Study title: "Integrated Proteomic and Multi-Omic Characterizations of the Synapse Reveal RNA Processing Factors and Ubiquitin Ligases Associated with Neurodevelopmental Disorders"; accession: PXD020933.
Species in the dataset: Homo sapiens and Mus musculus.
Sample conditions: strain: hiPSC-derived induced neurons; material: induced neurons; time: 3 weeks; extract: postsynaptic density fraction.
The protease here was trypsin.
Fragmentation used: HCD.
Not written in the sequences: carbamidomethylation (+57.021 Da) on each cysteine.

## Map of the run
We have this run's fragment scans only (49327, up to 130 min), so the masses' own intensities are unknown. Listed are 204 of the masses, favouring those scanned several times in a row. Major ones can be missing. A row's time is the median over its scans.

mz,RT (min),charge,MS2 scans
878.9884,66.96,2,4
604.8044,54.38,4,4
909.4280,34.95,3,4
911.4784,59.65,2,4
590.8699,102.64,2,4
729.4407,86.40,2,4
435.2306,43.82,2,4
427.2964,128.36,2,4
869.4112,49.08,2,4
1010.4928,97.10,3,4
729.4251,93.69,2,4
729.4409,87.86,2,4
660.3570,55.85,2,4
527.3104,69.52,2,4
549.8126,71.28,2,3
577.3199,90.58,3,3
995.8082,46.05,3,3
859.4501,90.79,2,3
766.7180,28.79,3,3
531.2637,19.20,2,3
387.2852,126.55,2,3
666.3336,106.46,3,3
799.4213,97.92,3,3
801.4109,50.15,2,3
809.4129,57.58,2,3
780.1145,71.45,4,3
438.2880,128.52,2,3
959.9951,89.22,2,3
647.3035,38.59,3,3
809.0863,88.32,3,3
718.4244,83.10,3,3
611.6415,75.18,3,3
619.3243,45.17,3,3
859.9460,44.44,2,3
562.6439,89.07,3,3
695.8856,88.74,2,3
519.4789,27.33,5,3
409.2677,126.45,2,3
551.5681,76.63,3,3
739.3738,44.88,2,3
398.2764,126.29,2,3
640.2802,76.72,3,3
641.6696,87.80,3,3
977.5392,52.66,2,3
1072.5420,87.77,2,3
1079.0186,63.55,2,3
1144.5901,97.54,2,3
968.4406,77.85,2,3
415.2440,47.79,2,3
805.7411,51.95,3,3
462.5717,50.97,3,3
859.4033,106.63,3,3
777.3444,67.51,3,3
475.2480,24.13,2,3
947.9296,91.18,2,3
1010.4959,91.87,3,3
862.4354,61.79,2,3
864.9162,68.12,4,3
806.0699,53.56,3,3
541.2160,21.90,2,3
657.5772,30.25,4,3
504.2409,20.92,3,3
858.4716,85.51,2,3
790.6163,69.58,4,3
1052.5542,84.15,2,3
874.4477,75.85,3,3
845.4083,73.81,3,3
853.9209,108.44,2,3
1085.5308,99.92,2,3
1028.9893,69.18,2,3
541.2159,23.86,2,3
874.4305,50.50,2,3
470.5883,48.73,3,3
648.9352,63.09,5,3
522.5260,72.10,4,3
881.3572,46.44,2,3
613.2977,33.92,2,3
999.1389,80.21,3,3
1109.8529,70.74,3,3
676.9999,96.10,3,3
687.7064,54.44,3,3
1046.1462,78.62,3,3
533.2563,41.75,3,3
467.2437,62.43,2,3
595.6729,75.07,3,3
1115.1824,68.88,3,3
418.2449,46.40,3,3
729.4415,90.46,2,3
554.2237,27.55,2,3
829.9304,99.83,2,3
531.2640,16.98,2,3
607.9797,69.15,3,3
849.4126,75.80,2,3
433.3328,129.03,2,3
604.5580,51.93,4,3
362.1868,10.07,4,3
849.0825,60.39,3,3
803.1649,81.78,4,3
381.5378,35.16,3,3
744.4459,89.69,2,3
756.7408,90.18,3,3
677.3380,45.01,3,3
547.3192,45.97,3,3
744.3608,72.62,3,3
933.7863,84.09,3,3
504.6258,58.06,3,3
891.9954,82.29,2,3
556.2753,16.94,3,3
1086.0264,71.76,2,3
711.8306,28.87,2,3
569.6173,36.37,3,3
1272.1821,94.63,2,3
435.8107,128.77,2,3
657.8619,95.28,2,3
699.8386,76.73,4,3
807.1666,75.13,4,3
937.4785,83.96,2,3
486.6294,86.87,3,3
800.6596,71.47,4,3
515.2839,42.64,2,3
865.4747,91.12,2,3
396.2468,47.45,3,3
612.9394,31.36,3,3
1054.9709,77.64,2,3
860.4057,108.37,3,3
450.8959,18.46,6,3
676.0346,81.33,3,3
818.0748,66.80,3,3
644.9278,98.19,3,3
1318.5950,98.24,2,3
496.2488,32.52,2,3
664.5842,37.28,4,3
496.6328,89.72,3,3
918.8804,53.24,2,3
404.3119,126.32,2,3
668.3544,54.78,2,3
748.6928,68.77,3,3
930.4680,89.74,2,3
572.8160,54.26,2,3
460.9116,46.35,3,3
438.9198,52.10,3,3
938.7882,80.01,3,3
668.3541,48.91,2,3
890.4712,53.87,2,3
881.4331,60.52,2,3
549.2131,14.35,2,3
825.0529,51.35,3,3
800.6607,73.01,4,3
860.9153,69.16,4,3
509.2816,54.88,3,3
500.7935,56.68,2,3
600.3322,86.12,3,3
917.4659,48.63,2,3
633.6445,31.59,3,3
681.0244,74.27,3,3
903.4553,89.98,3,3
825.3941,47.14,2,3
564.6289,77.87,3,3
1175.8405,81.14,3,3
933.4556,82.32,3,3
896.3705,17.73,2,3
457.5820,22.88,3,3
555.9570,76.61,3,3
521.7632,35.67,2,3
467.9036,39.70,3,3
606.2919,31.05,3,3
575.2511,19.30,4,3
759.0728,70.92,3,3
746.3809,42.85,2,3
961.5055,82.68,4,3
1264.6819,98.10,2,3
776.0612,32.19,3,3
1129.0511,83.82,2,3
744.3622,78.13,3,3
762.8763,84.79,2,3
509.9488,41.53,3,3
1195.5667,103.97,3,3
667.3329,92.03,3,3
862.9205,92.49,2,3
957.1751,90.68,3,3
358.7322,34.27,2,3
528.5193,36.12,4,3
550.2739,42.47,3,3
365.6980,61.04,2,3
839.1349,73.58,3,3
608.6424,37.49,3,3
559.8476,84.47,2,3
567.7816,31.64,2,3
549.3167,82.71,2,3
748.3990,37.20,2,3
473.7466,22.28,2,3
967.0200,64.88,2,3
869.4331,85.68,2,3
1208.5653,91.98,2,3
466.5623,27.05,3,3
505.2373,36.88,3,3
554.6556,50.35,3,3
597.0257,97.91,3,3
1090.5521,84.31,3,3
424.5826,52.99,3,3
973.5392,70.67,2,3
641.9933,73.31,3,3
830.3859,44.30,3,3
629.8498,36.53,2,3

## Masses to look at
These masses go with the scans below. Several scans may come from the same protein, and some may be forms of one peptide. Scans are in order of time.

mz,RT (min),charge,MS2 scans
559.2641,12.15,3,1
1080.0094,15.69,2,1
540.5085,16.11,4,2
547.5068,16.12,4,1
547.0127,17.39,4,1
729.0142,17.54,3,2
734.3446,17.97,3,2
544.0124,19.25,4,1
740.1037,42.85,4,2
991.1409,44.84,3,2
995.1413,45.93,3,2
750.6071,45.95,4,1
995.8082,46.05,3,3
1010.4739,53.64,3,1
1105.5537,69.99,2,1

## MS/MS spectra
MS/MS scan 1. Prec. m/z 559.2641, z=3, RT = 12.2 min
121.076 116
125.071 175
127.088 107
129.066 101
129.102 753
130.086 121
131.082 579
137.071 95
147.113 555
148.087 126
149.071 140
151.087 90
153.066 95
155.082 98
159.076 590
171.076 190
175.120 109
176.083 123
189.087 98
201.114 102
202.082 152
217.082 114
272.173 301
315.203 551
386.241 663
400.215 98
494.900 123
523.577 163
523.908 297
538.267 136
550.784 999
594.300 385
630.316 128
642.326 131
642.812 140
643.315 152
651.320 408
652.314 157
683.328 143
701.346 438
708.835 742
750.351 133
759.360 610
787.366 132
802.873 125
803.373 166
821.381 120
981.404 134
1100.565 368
Fragment assignments: 147.113 = y1; 315.203 = y3; 386.241 = y4; 630.316 = y6; 701.346 = y7; 1100.565 = y11; 550.784 = y11²⁺; 594.300 = y12²⁺; 651.320 = y13²⁺; 708.835 = y14²⁺; 759.360 = y15²⁺; 802.873 = y16²⁺; 159.076 = b2; 129.102 = y1-H2O; 130.086 = y1-NH3; 683.328 = y7-H2O; 642.812 = y13-NH3²⁺; 750.351 = y15-H2O²⁺; 131.082 = a2; 171.076 = internal-ST-H2O; 189.087 = internal-ST; 202.082 = internal-NS; 217.082 = internal-TD; 643.315 = y13-NH3²⁺ M+1; 803.373 = y16²⁺ M+1
Best candidate: ASTDNSPSSKAEDAPAK
Confidence in the match: almost certain
Alternatives: none
Protein: Neuromodulin (GAP43, P17677)

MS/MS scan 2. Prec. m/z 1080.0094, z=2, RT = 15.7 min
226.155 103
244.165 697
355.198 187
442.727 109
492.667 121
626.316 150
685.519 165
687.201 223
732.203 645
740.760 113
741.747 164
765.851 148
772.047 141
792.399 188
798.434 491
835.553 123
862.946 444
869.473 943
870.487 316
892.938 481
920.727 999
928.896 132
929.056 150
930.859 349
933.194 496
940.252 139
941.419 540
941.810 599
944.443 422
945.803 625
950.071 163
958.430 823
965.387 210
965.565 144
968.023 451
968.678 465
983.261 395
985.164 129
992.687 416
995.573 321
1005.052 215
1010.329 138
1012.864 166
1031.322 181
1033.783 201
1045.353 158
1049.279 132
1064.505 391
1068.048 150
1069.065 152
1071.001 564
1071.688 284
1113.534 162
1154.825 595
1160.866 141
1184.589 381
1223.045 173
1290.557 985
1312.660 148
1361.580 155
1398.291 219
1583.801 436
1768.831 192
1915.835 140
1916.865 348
Compared with scan 1, the neutral mass is about 483.23 Da heavier. Shifted by that mass: scan 1's y3 to 798.434 (y7 here), y4 to 869.473 (y8 here), y6 to 1113.534 (y10 here), y7 to 1184.589 (y11 here), y11 to 1583.801 (y15 here).
Fragment assignments: 244.165 = y2; 798.434 = y7; 869.473 = y8; 1113.534 = y10; 1184.589 = y11; 1312.660 = y12; 1583.801 = y15; 792.399 = y15²⁺; 892.938 = y17²⁺; 1290.557 = b13; 1361.580 = b14; 1915.835 = b19; 958.430 = b19²⁺; 226.155 = y2-H2O; 355.198 = y3-H2O; 1071.001 = parent-H2O²⁺
Best candidate: ASTDNSPSSKAEDAPAKEEPK
Confidence in the match: highly likely
Alternatives: none
Protein: Neuromodulin (GAP43, P17677)

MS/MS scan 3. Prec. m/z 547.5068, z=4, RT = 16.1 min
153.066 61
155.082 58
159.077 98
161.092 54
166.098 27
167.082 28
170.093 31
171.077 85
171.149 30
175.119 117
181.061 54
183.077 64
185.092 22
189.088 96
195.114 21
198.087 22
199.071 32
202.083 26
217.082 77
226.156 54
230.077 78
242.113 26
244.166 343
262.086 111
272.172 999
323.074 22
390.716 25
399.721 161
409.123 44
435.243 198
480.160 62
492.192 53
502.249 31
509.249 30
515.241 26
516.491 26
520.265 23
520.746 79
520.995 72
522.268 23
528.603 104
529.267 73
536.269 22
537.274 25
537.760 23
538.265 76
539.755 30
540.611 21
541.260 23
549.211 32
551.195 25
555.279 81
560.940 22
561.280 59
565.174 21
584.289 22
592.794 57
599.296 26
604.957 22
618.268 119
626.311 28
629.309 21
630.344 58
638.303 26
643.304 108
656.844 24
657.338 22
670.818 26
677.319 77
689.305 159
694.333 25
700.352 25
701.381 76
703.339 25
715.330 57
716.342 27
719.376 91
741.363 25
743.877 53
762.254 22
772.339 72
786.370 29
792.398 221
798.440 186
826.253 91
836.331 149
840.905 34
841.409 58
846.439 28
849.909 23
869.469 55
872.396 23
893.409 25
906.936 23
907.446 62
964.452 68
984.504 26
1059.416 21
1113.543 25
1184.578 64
Against scan 2, the neutral mass is about 27.99 Da heavier. The peaks in common include scan 2's y2, y7, y8, y10, y11 and y15²⁺. Moved by the same mass, divided by the ion's charge: that scan's y17²⁺ to 906.936.
Fragment assignments: 244.166 = y2; 502.249 = y4; 630.344 = y5; 701.381 = y6; 798.440 = y7; 399.721 = y7²⁺; 869.469 = y8; 435.243 = y8²⁺; 984.504 = y9; 1113.543 = y10; 1184.578 = y11; 592.794 = y11²⁺; 656.844 = y12²⁺; 700.352 = y13²⁺; 743.877 = y14²⁺; 792.398 = y15²⁺; 528.603 = y15³⁺; 849.909 = y16²⁺; 906.936 = y17²⁺; 604.957 = y17³⁺; 964.452 = y18²⁺; 643.304 = y18³⁺; 159.077 = b2; 226.156 = y2-H2O; 390.716 = y7-H2O²⁺; 584.289 = y11-NH3²⁺; 840.905 = y16-H2O²⁺; 841.409 = y16-NH3²⁺; 242.113 = b3-H2O; 555.279 = internal-PAKEE
Best candidate: ASTDNS[Formyl]PSSKAEDAPAKEEPK
Confidence in the match: highly likely
Alternatives: none
Protein: Neuromodulin (GAP43, P17677)

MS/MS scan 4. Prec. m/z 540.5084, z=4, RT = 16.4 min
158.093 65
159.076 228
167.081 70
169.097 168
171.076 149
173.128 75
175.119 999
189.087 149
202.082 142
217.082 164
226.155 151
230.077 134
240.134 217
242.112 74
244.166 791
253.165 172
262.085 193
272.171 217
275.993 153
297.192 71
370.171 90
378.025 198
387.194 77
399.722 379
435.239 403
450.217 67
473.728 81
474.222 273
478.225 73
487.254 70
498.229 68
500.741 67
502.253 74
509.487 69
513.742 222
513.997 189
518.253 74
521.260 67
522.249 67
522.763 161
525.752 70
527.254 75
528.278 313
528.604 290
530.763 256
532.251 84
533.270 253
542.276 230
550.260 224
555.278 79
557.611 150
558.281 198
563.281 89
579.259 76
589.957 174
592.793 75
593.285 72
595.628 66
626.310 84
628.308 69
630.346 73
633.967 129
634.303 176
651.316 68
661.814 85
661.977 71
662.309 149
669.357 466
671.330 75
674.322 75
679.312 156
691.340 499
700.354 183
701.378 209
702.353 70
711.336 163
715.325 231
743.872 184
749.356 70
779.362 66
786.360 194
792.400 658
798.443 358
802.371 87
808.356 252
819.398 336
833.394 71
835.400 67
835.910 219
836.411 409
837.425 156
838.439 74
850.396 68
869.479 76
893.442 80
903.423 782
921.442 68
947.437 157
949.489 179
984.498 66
The same neutral mass as scan 2, in a different charge state. The peaks in common include scan 2's y2, y7, y8 and y15²⁺.
Fragment assignments: 244.166 = y2; 502.253 = y4; 630.346 = y5; 701.378 = y6; 798.443 = y7; 399.722 = y7²⁺; 869.479 = y8; 435.239 = y8²⁺; 984.498 = y9; 592.793 = y11²⁺; 700.354 = y13²⁺; 743.872 = y14²⁺; 792.400 = y15²⁺; 528.604 = y15³⁺; 835.910 = y16²⁺; 557.611 = y16³⁺; 595.628 = y17³⁺; 633.967 = y18³⁺; 159.076 = b2; 226.155 = y2-H2O; 242.112 = b3-H2O; 579.259 = b12-H2O²⁺; 240.134 = internal-APA; 297.192 = internal-PAK; 555.278 = internal-PAKEE; 634.303 = y18³⁺ M+1; 836.411 = y16²⁺ M+1
Best candidate: ASTDNSPSSKAEDAPAKEEPK
Confidence in the match: almost certain
Alternatives: none
Protein: Neuromodulin (GAP43, P17677)

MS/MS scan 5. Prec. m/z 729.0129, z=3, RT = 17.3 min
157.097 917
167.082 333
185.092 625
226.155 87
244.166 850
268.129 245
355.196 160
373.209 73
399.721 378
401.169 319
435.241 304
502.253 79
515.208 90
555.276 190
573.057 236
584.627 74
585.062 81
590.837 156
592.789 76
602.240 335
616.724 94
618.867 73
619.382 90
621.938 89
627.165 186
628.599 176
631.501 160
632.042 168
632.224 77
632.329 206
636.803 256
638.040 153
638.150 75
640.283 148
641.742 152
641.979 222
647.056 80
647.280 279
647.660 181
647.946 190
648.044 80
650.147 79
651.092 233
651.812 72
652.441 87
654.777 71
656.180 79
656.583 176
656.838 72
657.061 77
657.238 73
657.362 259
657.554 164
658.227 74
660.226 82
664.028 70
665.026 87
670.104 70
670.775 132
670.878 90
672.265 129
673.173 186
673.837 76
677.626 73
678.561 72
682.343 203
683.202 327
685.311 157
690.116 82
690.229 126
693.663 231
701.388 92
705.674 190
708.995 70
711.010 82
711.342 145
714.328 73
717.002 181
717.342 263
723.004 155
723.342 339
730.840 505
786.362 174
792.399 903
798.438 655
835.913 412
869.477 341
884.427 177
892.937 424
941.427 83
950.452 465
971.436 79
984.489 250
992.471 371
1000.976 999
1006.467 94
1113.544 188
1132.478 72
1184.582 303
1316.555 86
Relative to scan 4, the neutral mass is about 26.01 Da heavier. The peaks in common include that scan's y7, y7²⁺, y8, y8²⁺, y9, y11²⁺, y15²⁺ and y16²⁺. Shifted by that mass: that scan's b2 to 185.092.
Fragment assignments: 244.166 = y2; 373.209 = y3; 502.253 = y4; 701.388 = y6; 798.438 = y7; 399.721 = y7²⁺; 869.477 = y8; 435.241 = y8²⁺; 984.489 = y9; 1113.544 = y10; 1184.582 = y11; 592.789 = y11²⁺; 656.838 = y12²⁺; 792.399 = y15²⁺; 835.913 = y16²⁺; 892.937 = y17²⁺; 950.452 = y18²⁺; 1000.976 = y19²⁺; 185.092 = b2; 401.169 = b4; 515.208 = b5; 602.240 = b6; 1316.555 = b13; 971.436 = b19²⁺; 226.155 = y2-H2O; 355.196 = y3-H2O; 884.427 = y17-NH3²⁺; 992.471 = y19-NH3²⁺; 167.082 = b2-H2O; 268.129 = b3-H2O; 157.097 = a2; 723.004 = parent-H2O³⁺; 723.342 = parent-NH3³⁺; 555.276 = internal-PAKEE
Best candidate: [Delta:H(2)C(2)]-ASTDNSPSSKAEDAPAKEEPK
Confidence in the match: more likely than not
Alternatives: none
Protein: Neuromodulin (GAP43, P17677), if the peptide is right

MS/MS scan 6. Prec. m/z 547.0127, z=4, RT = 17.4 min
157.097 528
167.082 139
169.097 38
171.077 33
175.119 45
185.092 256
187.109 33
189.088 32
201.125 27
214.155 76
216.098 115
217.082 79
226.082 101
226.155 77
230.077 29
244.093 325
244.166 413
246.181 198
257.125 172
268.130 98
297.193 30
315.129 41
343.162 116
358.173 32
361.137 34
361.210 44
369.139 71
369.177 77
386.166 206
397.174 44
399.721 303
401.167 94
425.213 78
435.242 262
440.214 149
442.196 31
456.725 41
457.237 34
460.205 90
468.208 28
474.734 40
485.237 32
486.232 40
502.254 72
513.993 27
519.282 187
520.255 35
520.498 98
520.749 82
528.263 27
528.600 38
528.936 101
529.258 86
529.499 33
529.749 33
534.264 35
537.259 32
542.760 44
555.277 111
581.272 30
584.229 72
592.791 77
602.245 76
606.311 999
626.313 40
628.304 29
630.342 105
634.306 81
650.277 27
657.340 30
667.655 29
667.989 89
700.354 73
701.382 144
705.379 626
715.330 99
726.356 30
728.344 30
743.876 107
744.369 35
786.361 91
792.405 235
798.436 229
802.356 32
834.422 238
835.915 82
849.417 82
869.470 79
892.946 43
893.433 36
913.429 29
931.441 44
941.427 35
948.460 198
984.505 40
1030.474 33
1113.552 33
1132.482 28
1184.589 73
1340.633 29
Against scan 4, the neutral mass is about 26.02 Da heavier. Recurring here: scan 4's y8²⁺, y9, y11²⁺, y13²⁺, y14²⁺, y15²⁺, y15³⁺ and y16²⁺. Moved by the same mass: that scan's b2 to 185.092.
Fragment assignments: 244.166 = y2; 187.109 = y3²⁺; 502.254 = y4; 630.342 = y5; 701.382 = y6; 798.436 = y7; 399.721 = y7²⁺; 869.470 = y8; 435.242 = y8²⁺; 984.505 = y9; 1113.552 = y10; 1184.589 = y11; 592.791 = y11²⁺; 700.354 = y13²⁺; 743.876 = y14²⁺; 792.405 = y15²⁺; 528.600 = y15³⁺; 835.915 = y16²⁺; 892.946 = y17²⁺; 667.655 = y19³⁺; 185.092 = b2; 401.167 = b4; 602.245 = b6; 226.155 = y2-H2O; 167.082 = b2-H2O; 268.130 = b3-H2O; 584.229 = b6-H2O; 650.277 = b13-NH3²⁺; 157.097 = a2; 542.760 = parent-NH3⁴⁺; 297.193 = internal-PAK; 386.166 = internal-NSPS; 555.277 = internal-PAKEE
Best candidate: [Delta:H(2)C(2)]-ASTDNSPSSKAEDAPAKEEPK
Confidence in the match: more likely than not
Alternatives: none
Protein: Neuromodulin (GAP43, P17677), if the peptide is right

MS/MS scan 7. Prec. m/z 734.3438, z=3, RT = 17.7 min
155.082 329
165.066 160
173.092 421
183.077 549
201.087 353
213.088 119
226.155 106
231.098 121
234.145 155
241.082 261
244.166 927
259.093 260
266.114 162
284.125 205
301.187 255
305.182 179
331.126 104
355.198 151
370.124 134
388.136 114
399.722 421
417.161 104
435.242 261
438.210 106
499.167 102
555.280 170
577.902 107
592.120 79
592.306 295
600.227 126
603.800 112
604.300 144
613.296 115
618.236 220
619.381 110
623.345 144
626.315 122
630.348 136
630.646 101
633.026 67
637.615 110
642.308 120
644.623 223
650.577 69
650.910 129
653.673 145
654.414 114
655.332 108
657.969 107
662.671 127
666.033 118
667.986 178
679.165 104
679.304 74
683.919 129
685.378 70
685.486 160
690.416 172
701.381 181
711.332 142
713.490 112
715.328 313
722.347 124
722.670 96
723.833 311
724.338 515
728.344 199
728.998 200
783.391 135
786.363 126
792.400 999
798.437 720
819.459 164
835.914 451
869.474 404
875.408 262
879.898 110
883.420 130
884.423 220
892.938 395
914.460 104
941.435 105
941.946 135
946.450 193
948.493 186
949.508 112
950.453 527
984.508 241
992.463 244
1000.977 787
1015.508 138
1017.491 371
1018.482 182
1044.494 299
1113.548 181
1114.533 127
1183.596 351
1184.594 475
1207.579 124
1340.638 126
Against scan 4, this peptide measures about 42.01 Da heavier. The peaks in common include scan 4's y6, y7, y7²⁺, y8, y8²⁺, y9, y15²⁺ and y16²⁺. Shifted by that mass: scan 4's b2 to 201.087.
Fragment assignments: 244.166 = y2; 630.348 = y5; 701.381 = y6; 798.437 = y7; 399.722 = y7²⁺; 869.474 = y8; 435.242 = y8²⁺; 984.508 = y9; 1113.548 = y10; 1184.594 = y11; 792.400 = y15²⁺; 835.914 = y16²⁺; 892.938 = y17²⁺; 950.453 = y18²⁺; 1000.977 = y19²⁺; 1044.494 = y20²⁺; 201.087 = b2; 417.161 = b4; 618.236 = b6; 226.155 = y2-H2O; 355.198 = y3-H2O; 783.391 = y15-H2O²⁺; 884.423 = y17-NH3²⁺; 941.435 = y18-H2O²⁺; 941.946 = y18-NH3²⁺; 992.463 = y19-NH3²⁺; 183.077 = b2-H2O; 284.125 = b3-H2O; 600.227 = b6-H2O; 173.092 = a2; 728.344 = parent-H2O³⁺; 231.098 = internal-EE-CO; 241.082 = internal-EE-H2O; 259.093 = internal-EE; 331.126 = internal-TDN; 555.280 = internal-PAKEE
Best candidate: [Acetyl]-ASTDNSPSSKAEDAPAKEEPK
Confidence in the match: highly likely
Alternatives: none
Protein: Neuromodulin (GAP43, P17677)

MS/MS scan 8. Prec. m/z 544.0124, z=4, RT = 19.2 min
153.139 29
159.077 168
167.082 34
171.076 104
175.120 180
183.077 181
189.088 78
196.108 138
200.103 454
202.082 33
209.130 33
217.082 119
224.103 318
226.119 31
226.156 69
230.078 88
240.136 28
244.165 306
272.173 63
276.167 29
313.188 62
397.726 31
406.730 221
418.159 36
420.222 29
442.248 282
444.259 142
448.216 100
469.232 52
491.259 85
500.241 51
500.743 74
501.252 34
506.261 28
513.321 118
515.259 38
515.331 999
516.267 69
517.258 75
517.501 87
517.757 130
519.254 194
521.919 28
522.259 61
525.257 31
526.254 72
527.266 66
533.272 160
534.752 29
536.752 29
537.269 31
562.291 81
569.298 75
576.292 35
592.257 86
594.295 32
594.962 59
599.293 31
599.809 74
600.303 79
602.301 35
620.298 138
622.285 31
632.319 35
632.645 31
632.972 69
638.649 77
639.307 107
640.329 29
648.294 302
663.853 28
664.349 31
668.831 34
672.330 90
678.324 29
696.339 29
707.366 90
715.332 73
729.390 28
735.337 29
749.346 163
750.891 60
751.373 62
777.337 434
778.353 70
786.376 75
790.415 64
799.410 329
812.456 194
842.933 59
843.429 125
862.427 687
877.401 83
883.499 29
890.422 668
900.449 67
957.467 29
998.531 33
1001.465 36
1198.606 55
Fragment assignments: 244.165 = y2; 516.267 = y4; 812.456 = y7; 406.730 = y7²⁺; 883.499 = y8; 442.248 = y8²⁺; 998.531 = y9; 1198.606 = y11; 599.809 = y11²⁺; 663.853 = y12²⁺; 707.366 = y13²⁺; 750.891 = y14²⁺; 799.410 = y15²⁺; 533.272 = y15³⁺; 842.933 = y16²⁺; 562.291 = y16³⁺; 600.303 = y17³⁺; 957.467 = y18²⁺; 638.649 = y18³⁺; 672.330 = y19³⁺; 526.254 = y20⁴⁺; 159.077 = b2; 226.156 = y2-H2O; 397.726 = y7-H2O²⁺; 491.259 = y9-NH3²⁺; 790.415 = y15-H2O²⁺; 240.136 = internal-APA; 418.159 = internal-STDN; 569.298 = internal-PAKE[Methyl]E; 664.349 = y12²⁺ M+1
Best candidate: ASTDNSPSSKAEDAPAKE[Methyl]EPK
Confidence in the match: about even
Alternatives: ASTDNSPSSKAEDAPAKEE[Methyl]PK [about even]
The peaks do not settle the modification site.
Protein: Neuromodulin (GAP43, P17677)

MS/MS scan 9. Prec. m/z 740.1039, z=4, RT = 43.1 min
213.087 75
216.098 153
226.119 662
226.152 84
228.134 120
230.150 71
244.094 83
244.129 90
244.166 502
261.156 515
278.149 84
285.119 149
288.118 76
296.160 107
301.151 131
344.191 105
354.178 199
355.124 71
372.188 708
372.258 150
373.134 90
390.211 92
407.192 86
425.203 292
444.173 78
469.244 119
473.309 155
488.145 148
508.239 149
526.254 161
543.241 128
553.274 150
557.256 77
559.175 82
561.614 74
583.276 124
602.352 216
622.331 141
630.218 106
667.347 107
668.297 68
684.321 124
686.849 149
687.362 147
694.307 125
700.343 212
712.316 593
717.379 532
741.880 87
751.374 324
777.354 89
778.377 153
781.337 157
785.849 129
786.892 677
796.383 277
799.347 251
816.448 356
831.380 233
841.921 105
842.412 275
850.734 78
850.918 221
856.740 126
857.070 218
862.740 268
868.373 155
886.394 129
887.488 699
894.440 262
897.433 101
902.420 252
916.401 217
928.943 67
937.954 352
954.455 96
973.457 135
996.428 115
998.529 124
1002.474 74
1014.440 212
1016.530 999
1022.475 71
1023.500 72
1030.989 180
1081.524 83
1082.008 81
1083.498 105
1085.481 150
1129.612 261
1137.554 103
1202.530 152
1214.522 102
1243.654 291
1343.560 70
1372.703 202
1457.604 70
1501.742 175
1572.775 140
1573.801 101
Fragment assignments: 244.166 = y2; 372.258 = y3; 473.309 = y4; 602.352 = y5; 717.379 = y6; 816.448 = y7; 887.488 = y8; 1016.530 = y9; 1129.612 = y10; 1243.654 = y11; 622.331 = y11²⁺; 1372.703 = y12; 686.849 = y12²⁺; 1501.742 = y13; 751.374 = y13²⁺; 1572.775 = y14; 786.892 = y14²⁺; 850.918 = y15²⁺; 894.440 = y16²⁺; 937.954 = y17²⁺; 1002.474 = y18²⁺; 1030.989 = y19²⁺; 862.740 = y24³⁺; 244.129 = b3; 372.188 = b4; 469.244 = b5; 667.347 = b7; 796.383 = b8; 897.433 = b9; 954.455 = b10; 1083.498 = b11; 841.921 = y15-H2O²⁺; 842.412 = y15-NH3²⁺; 928.943 = y17-H2O²⁺; 1022.475 = y19-NH3²⁺; 226.119 = b3-H2O; 354.178 = b4-H2O; 778.377 = b8-H2O; 344.191 = a4; 216.098 = internal-SQ; 228.134 = internal-NI; 230.150 = internal-TK; 244.094 = internal-EN; 278.149 = internal-PPT-H2O; 288.118 = internal-ETG; 296.160 = internal-PPT; 301.151 = internal-TAQ; 355.124 = internal-EEN-H2O; 373.134 = internal-EEN; 425.203 = internal-PPTE; 444.173 = internal-AEEN; 526.254 = internal-PPTET; 583.276 = internal-PPTETG
Best candidate: ATAQPPTETGESSQAEENIEAVDETKPK
Confidence in the match: almost certain
Alternatives: none
Protein: Neuromodulin (GAP43, P17677)

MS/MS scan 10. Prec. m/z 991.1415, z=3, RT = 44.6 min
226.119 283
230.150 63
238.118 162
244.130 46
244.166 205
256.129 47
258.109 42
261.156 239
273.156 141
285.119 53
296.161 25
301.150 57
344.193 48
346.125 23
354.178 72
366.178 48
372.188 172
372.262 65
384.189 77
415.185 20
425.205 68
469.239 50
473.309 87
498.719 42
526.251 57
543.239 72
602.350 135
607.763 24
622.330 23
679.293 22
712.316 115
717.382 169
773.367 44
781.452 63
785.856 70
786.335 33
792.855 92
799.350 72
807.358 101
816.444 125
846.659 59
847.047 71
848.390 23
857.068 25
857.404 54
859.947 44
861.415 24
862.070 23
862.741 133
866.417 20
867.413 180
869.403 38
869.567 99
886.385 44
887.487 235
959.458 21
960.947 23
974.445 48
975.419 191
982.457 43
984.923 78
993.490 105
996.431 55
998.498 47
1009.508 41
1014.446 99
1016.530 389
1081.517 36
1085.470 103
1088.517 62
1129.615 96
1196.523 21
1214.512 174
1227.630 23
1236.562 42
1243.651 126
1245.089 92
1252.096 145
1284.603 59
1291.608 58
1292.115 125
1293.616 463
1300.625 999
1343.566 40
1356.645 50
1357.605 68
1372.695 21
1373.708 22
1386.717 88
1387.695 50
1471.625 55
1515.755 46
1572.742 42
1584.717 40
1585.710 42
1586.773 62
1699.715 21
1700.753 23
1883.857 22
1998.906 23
Against scan 9, the neutral mass is about 14.02 Da heavier. The peaks in common include scan 9's y5, y6, y7, y8, y9, y10, y11 and y11²⁺. Shifted by that mass: scan 9's y12 to 1386.717, y13 to 1515.755, y14 to 1586.773.
Fragment assignments: 244.166 = y2; 372.262 = y3; 473.309 = y4; 602.350 = y5; 717.382 = y6; 816.444 = y7; 887.487 = y8; 1016.530 = y9; 1129.615 = y10; 1243.651 = y11; 622.330 = y11²⁺; 1386.717 = y12; 1515.755 = y13; 1586.773 = y14; 1088.517 = y20²⁺; 1252.096 = y23²⁺; 1300.625 = y24²⁺; 244.130 = b3; 372.188 = b4; 469.239 = b5; 1585.710 = b16; 1291.608 = y24-H2O²⁺; 1292.115 = y24-NH3²⁺; 226.119 = b3-H2O; 354.178 = b4-H2O; 344.193 = a4; 230.150 = internal-TK; 258.109 = internal-E[Methyl]N; 296.161 = internal-PPT; 301.150 = internal-TAQ; 346.125 = internal-DET; 415.185 = internal-EAVD; 425.205 = internal-PPTE; 526.251 = internal-PPTET
Best candidate: ATAQPPTETGESSQAEE[Methyl]NIEAVDETKPK
Confidence in the match: more likely than not
Alternatives: ATAQPPTETGESSQAE[Methyl]ENIEAVDETKPK [less likely]
The peaks do not settle the modification site.
Protein: Neuromodulin (GAP43, P17677)

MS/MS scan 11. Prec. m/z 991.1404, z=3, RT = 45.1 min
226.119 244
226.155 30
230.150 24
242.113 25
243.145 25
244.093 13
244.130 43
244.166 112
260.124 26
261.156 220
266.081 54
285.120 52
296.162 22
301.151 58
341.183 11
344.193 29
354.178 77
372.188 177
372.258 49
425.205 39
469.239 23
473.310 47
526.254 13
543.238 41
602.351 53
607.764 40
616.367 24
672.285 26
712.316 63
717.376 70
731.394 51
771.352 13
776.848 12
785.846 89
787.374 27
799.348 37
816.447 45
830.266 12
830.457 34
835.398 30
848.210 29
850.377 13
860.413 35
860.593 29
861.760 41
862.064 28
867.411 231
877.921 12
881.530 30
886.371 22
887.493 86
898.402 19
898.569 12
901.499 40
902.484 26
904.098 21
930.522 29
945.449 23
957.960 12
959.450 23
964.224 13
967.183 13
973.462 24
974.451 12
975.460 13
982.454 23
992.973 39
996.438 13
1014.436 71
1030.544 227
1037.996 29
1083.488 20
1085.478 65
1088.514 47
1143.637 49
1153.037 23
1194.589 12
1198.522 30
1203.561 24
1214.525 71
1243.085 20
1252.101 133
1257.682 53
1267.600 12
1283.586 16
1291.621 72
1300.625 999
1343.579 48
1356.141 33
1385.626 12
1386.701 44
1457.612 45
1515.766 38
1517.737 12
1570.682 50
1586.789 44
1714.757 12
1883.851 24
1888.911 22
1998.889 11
Relative to scan 9, the neutral mass is about 14.01 Da heavier. Shared peaks include scan 9's b11, y2, y3, y4, y5, y6, y7 and y8. Moved by the same mass: that scan's y9 to 1030.544, y10 to 1143.637, y11 to 1257.682, y12 to 1386.701, y13 to 1515.766.
Fragment assignments: 244.166 = y2; 372.258 = y3; 473.310 = y4; 602.351 = y5; 717.376 = y6; 816.447 = y7; 887.493 = y8; 1030.544 = y9; 1143.637 = y10; 1257.682 = y11; 1386.701 = y12; 1515.766 = y13; 1586.789 = y14; 1888.911 = y17; 1037.996 = y19²⁺; 1088.514 = y20²⁺; 1153.037 = y21²⁺; 1203.561 = y22²⁺; 1252.101 = y23²⁺; 1300.625 = y24²⁺; 244.130 = b3; 372.188 = b4; 469.239 = b5; 1083.488 = b11; 1385.626 = b14; 1714.757 = b17; 226.155 = y2-H2O; 1243.085 = y23-H2O²⁺; 1291.621 = y24-H2O²⁺; 1356.141 = y25-NH3²⁺; 226.119 = b3-H2O; 354.178 = b4-H2O; 344.193 = a4; 230.150 = internal-TK; 244.093 = internal-EN; 296.162 = internal-PPT; 301.151 = internal-TAQ; 425.205 = internal-PPTE; 526.254 = internal-PPTET
Best candidate: ATAQPPTETGESSQAEENIE[Methyl]AVDETKPK
Confidence in the match: about even
Alternatives: ATAQPPTETGESSQAEENIEAVDE[Methyl]TKPK [less likely]; ATAQPPTETGESSQAEENIEAVD[Methyl]ETKPK [less likely]
The peaks do not settle the modification site.
Protein: Neuromodulin (GAP43, P17677)

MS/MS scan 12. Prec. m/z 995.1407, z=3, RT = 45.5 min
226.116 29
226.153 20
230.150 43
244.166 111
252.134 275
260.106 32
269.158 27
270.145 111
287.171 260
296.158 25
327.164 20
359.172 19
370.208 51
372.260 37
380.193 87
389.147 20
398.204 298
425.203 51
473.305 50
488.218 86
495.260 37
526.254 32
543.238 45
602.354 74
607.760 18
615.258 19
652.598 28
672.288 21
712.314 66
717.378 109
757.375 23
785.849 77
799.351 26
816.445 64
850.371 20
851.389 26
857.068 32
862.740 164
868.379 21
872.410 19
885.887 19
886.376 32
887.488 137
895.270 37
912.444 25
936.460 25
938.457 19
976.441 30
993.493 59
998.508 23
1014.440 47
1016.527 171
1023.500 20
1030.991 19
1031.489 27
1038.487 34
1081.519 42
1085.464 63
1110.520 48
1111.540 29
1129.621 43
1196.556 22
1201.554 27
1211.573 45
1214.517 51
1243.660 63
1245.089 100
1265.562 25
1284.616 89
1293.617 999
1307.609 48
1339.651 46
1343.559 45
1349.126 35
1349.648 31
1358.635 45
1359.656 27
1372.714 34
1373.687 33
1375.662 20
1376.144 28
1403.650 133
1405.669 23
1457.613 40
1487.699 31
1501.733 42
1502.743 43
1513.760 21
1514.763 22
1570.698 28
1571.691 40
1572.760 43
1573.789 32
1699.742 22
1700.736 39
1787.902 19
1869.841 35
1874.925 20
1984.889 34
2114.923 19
Against scan 9, the neutral mass is about 26.01 Da heavier. The peaks in common include that scan's y8, y9, y10, y11, y12, y13, y14 and y19²⁺. Shifted by that mass: scan 9's b3 to 270.145, b4 to 398.204, b5 to 495.260.
Fragment assignments: 244.166 = y2; 372.260 = y3; 473.305 = y4; 602.354 = y5; 717.378 = y6; 816.445 = y7; 887.488 = y8; 1016.527 = y9; 1129.621 = y10; 1243.660 = y11; 1372.714 = y12; 1501.733 = y13; 1572.760 = y14; 1787.902 = y16; 1874.925 = y17; 1030.991 = y19²⁺; 1081.519 = y20²⁺; 1245.089 = y23²⁺; 1293.617 = y24²⁺; 270.145 = b3; 398.204 = b4; 495.260 = b5; 1196.556 = b12; 998.508 = y9-H2O; 993.493 = y18-H2O²⁺; 1284.616 = y24-H2O²⁺; 1349.126 = y25-NH3²⁺; 252.134 = b3-H2O; 380.193 = b4-H2O; 1265.562 = b13-H2O; 370.208 = a4; 230.150 = internal-TK; 425.203 = internal-PPTE; 526.254 = internal-PPTET; 1031.489 = y19²⁺ M+1; 1502.743 = y13 M+1
Best candidate: [Delta:H(2)C(2)]-ATAQPPTETGESSQAEENIEAVDETKPK
Confidence in the match: highly likely
Alternatives: none
Protein: Neuromodulin (GAP43, P17677)

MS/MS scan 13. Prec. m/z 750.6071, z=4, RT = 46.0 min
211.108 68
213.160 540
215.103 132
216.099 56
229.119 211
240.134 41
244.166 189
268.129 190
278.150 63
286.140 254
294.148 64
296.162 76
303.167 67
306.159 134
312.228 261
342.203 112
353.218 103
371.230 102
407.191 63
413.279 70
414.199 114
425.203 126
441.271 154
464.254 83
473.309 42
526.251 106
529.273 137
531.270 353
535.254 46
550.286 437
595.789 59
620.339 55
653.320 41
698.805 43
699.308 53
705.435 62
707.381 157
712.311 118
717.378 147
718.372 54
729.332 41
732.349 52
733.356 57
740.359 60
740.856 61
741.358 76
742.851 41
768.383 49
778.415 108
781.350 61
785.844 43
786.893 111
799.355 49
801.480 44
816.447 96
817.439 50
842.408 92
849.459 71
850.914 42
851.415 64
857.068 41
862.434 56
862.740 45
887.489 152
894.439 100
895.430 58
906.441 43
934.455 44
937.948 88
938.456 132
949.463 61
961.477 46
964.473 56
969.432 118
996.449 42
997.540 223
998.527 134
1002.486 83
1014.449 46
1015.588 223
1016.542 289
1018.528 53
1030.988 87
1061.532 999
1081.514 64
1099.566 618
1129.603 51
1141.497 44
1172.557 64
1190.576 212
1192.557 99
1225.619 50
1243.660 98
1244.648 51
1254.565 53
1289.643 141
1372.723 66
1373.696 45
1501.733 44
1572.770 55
Compared with scan 9, this peptide measures about 42.01 Da heavier. Shared peaks include that scan's y14, y14²⁺, y15²⁺, y16²⁺, y17²⁺, y18²⁺, y19²⁺ and y24³⁺. Moved by the same mass: that scan's b3 to 286.140, b4 to 414.199, b10 to 996.449.
Fragment assignments: 244.166 = y2; 473.309 = y4; 717.378 = y6; 816.447 = y7; 887.489 = y8; 1016.542 = y9; 1129.603 = y10; 1243.660 = y11; 1372.723 = y12; 1501.733 = y13; 1572.770 = y14; 786.893 = y14²⁺; 850.914 = y15²⁺; 894.439 = y16²⁺; 937.948 = y17²⁺; 1002.486 = y18²⁺; 1030.988 = y19²⁺; 1081.514 = y20²⁺; 862.740 = y24³⁺; 215.103 = b2; 286.140 = b3; 414.199 = b4; 996.449 = b10; 998.527 = y9-H2O; 1225.619 = y11-H2O; 742.851 = y13-NH3²⁺; 842.408 = y15-NH3²⁺; 268.129 = b3-H2O; 278.150 = internal-PPT-H2O; 296.162 = internal-PPT; 425.203 = internal-PPTE; 526.251 = internal-PPTET; 851.415 = y15²⁺ M+1; 938.456 = y17²⁺ M+1
Best candidate: [Acetyl]-ATAQPPTETGESSQAEENIEAVDETKPK
Confidence in the match: highly likely
Alternatives: none
Protein: Neuromodulin (GAP43, P17677)

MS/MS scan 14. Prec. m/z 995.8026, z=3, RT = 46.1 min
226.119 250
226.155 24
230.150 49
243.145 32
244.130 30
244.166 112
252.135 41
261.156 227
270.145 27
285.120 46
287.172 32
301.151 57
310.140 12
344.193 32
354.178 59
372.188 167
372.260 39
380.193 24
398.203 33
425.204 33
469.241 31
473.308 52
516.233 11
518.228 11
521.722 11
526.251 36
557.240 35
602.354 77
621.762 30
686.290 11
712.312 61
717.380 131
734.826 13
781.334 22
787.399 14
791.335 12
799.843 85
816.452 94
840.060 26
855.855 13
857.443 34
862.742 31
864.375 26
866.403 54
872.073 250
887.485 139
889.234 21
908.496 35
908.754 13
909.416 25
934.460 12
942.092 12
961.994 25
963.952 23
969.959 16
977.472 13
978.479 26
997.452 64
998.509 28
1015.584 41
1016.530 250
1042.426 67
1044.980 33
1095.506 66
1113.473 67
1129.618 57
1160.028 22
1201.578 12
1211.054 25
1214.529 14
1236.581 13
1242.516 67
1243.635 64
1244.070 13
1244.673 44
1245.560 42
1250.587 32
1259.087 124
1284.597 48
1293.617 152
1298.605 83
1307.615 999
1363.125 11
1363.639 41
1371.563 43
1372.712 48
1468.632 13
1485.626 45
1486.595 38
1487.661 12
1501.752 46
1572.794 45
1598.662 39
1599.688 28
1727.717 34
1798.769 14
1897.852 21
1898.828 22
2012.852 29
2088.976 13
Fragment assignments: 244.166 = y2; 372.260 = y3; 473.308 = y4; 602.354 = y5; 717.380 = y6; 816.452 = y7; 887.485 = y8; 1016.530 = y9; 1129.618 = y10; 1243.635 = y11; 1372.712 = y12; 1501.752 = y13; 1572.794 = y14; 2088.976 = y19; 1044.980 = y19²⁺; 1095.506 = y20²⁺; 1160.028 = y21²⁺; 1259.087 = y23²⁺; 1307.615 = y24²⁺; 244.130 = b3; 372.188 = b4; 469.241 = b5; 226.155 = y2-H2O; 998.509 = y9-H2O; 1250.587 = y23-NH3²⁺; 1298.605 = y24-H2O²⁺; 226.119 = b3-H2O; 354.178 = b4-H2O; 1363.125 = b26-NH3²⁺; 344.193 = a4; 230.150 = internal-TK; 301.151 = internal-TAQ; 398.203 = internal-TAQP; 425.204 = internal-PPTE; 526.251 = internal-PPTET
Best candidate: ATAQPPTETGES[Formyl]SQAEENIEAVDETKPK
Confidence in the match: about even
Alternatives: ATAQPPTETGESS[Formyl]QAEENIEAVDETKPK [about even]
The peaks do not settle the modification site.
Protein: Neuromodulin (GAP43, P17677)

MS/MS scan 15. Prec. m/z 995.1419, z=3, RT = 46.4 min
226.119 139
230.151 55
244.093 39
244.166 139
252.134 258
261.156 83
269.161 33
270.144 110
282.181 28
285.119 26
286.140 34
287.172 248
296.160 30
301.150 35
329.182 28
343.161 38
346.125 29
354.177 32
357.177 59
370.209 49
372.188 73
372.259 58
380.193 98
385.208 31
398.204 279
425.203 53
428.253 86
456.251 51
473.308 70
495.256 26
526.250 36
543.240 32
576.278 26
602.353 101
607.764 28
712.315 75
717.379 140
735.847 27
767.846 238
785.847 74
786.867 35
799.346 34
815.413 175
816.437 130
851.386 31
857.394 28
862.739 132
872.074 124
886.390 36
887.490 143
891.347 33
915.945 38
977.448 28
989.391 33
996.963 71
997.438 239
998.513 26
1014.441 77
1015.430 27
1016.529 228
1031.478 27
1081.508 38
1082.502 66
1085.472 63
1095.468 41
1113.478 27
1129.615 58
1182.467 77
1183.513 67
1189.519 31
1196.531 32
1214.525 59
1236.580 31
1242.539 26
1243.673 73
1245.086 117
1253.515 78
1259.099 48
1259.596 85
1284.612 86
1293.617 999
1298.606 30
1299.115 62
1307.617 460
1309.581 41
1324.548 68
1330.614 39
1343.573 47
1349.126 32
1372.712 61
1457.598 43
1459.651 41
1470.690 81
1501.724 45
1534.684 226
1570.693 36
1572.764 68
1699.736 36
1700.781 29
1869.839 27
The same precursor as scan 12. Shared peaks include that scan's y10, y11, y12, y13, y14, y20²⁺, y23²⁺ and y24²⁺.
Fragment assignments: 244.166 = y2; 372.259 = y3; 473.308 = y4; 602.353 = y5; 717.379 = y6; 816.437 = y7; 887.490 = y8; 1016.529 = y9; 1129.615 = y10; 1243.673 = y11; 1372.712 = y12; 1501.724 = y13; 1572.764 = y14; 1081.508 = y20²⁺; 1245.086 = y23²⁺; 1293.617 = y24²⁺; 270.144 = b3; 398.204 = b4; 495.256 = b5; 1196.531 = b12; 998.513 = y9-H2O; 1236.580 = y23-NH3²⁺; 1284.612 = y24-H2O²⁺; 1349.126 = y25-NH3²⁺; 252.134 = b3-H2O; 380.193 = b4-H2O; 370.209 = a4; 226.119 = internal-QP; 230.151 = internal-TK; 244.093 = internal-EN; 286.140 = internal-AVD; 296.160 = internal-PPT; 301.150 = internal-TAQ; 346.125 = internal-DET; 357.177 = internal-ENI; 425.203 = internal-PPTE; 526.250 = internal-PPTET
Best candidate: [Delta:H(2)C(2)]-ATAQPPTETGESSQAEENIEAVDETKPK
Confidence in the match: more likely than not
Alternatives: none
Protein: Neuromodulin (GAP43, P17677), if the peptide is right

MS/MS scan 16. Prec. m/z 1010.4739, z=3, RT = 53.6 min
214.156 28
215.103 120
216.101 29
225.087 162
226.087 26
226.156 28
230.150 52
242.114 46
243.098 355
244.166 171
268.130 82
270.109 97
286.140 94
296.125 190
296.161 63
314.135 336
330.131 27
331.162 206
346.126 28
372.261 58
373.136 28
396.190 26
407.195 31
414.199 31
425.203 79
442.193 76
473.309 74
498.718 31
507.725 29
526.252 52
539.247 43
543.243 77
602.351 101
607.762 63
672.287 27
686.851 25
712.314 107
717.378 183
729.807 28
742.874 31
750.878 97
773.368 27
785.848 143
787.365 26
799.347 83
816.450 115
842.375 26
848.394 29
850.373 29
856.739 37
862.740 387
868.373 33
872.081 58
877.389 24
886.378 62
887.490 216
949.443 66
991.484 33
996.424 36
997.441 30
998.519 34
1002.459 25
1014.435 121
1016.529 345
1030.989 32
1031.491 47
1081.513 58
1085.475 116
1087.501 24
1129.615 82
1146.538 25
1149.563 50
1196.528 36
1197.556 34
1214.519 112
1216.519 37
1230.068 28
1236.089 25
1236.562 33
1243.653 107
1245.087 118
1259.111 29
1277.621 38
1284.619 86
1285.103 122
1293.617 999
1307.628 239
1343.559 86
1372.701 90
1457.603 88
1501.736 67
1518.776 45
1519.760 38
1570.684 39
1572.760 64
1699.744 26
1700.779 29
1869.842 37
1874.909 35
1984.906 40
Fragment assignments: 296.161 = b3; 425.203 = b4; 526.252 = b5; 712.314 = b7; 799.347 = b8; 886.378 = b9; 1014.435 = b10; 1085.475 = b11; 1214.519 = b12; 1343.559 = b13; 1457.603 = b14; 1570.684 = b15; 1699.744 = b16; 1869.842 = b18; 407.195 = b4-H2O; 868.373 = b9-H2O; 996.424 = b10-H2O
Best candidate: PPTETGESSQAEENIEAVDETKPKESAR
Confidence in the match: almost certain
Alternatives: none
Protein: Neuromodulin (GAP43, P17677)

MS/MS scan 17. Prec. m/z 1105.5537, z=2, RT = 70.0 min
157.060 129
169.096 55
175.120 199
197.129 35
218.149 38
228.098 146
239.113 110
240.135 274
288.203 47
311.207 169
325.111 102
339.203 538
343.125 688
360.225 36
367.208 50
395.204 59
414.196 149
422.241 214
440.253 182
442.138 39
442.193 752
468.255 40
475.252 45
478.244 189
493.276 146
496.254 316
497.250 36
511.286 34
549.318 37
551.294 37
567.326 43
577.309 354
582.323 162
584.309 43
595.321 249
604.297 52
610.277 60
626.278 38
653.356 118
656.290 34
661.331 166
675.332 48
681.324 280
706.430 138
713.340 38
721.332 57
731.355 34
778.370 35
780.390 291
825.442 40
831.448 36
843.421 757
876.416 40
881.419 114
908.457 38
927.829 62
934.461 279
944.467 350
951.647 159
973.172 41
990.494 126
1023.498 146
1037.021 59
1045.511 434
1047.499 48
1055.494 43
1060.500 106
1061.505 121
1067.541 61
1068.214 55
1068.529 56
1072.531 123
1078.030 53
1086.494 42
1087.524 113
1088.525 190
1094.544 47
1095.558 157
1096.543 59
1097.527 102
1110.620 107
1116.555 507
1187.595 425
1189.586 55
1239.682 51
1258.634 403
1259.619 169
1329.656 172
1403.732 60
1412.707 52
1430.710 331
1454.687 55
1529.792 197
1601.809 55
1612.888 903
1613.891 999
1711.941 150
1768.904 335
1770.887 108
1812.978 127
Fragment assignments: 218.149 = y2; 360.225 = y4; 475.252 = y5; 604.297 = y6; 675.332 = y7; 843.421 = y9; 944.467 = y10; 1045.511 = y11; 1116.555 = y12; 1187.595 = y13; 1258.634 = y14; 1329.656 = y15; 1430.710 = y16; 1529.792 = y17; 1768.904 = y20; 157.060 = b1; 228.098 = b2; 343.125 = b3; 442.193 = b4; 610.277 = b6; 681.324 = b7; 780.390 = b8; 881.419 = b9; 1023.498 = b11; 1094.544 = b12; 1412.707 = y16-H2O; 325.111 = b3-H2O; 934.461 = b10-H2O; 414.196 = a4; 1096.543 = parent-H2O²⁺; 169.096 = internal-PA; 197.129 = internal-VP; 240.135 = internal-PAA; 339.203 = internal-VPAA; 440.253 = internal-PAAVT; 511.286 = internal-PAAVTA
Best candidate: [Formyl]-QADVPAAVTAAAATTPAAEDAAAK
Confidence in the match: highly likely
Alternatives: none
Protein: Neuromodulin (GAP43, P17677)

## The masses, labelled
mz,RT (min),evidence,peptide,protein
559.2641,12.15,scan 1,ASTDNSPSSKAEDAPAK,GAP43
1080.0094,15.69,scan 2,ASTDNSPSSKAEDAPAKEEPK,GAP43
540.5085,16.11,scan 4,ASTDNSPSSKAEDAPAKEEPK,GAP43
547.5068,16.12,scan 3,ASTDNS[Formyl]PSSKAEDAPAKEEPK,GAP43
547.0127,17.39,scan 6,[Delta:H(2)C(2)]-ASTDNSPSSKAEDAPAKEEPK (uncertain),"GAP43, if the peptide is right"
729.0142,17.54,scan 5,[Delta:H(2)C(2)]-ASTDNSPSSKAEDAPAKEEPK (uncertain),"GAP43, if the peptide is right"
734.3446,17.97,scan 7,[Acetyl]-ASTDNSPSSKAEDAPAKEEPK,GAP43
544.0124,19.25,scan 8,ASTDNSPSSKAEDAPAKE[Methyl]EPK (site uncertain),GAP43
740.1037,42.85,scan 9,ATAQPPTETGESSQAEENIEAVDETKPK,GAP43
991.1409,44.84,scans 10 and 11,ATAQPPTETGESSQAEE[Methyl]NIEAVDETKPK (site uncertain),GAP43
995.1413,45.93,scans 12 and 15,[Delta:H(2)C(2)]-ATAQPPTETGESSQAEENIEAVDETKPK,GAP43
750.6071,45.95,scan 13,[Acetyl]-ATAQPPTETGESSQAEENIEAVDETKPK,GAP43
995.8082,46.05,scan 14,ATAQPPTETGES[Formyl]SQAEENIEAVDETKPK (site uncertain),GAP43
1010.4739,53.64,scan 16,PPTETGESSQAEENIEAVDETKPKESAR,GAP43
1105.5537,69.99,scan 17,[Formyl]-QADVPAAVTAAAATTPAAEDAAAK,GAP43

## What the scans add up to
- Scans 1, 2, 3, 4, 7, 8, 9, 10, 11, 12, 13, 14, 16 and 17: 5 peptides of Neuromodulin (GAP43, P17677). These scans cover residues 146-222 of its 238 residues. Scans 5, 6 and 15 may belong here too.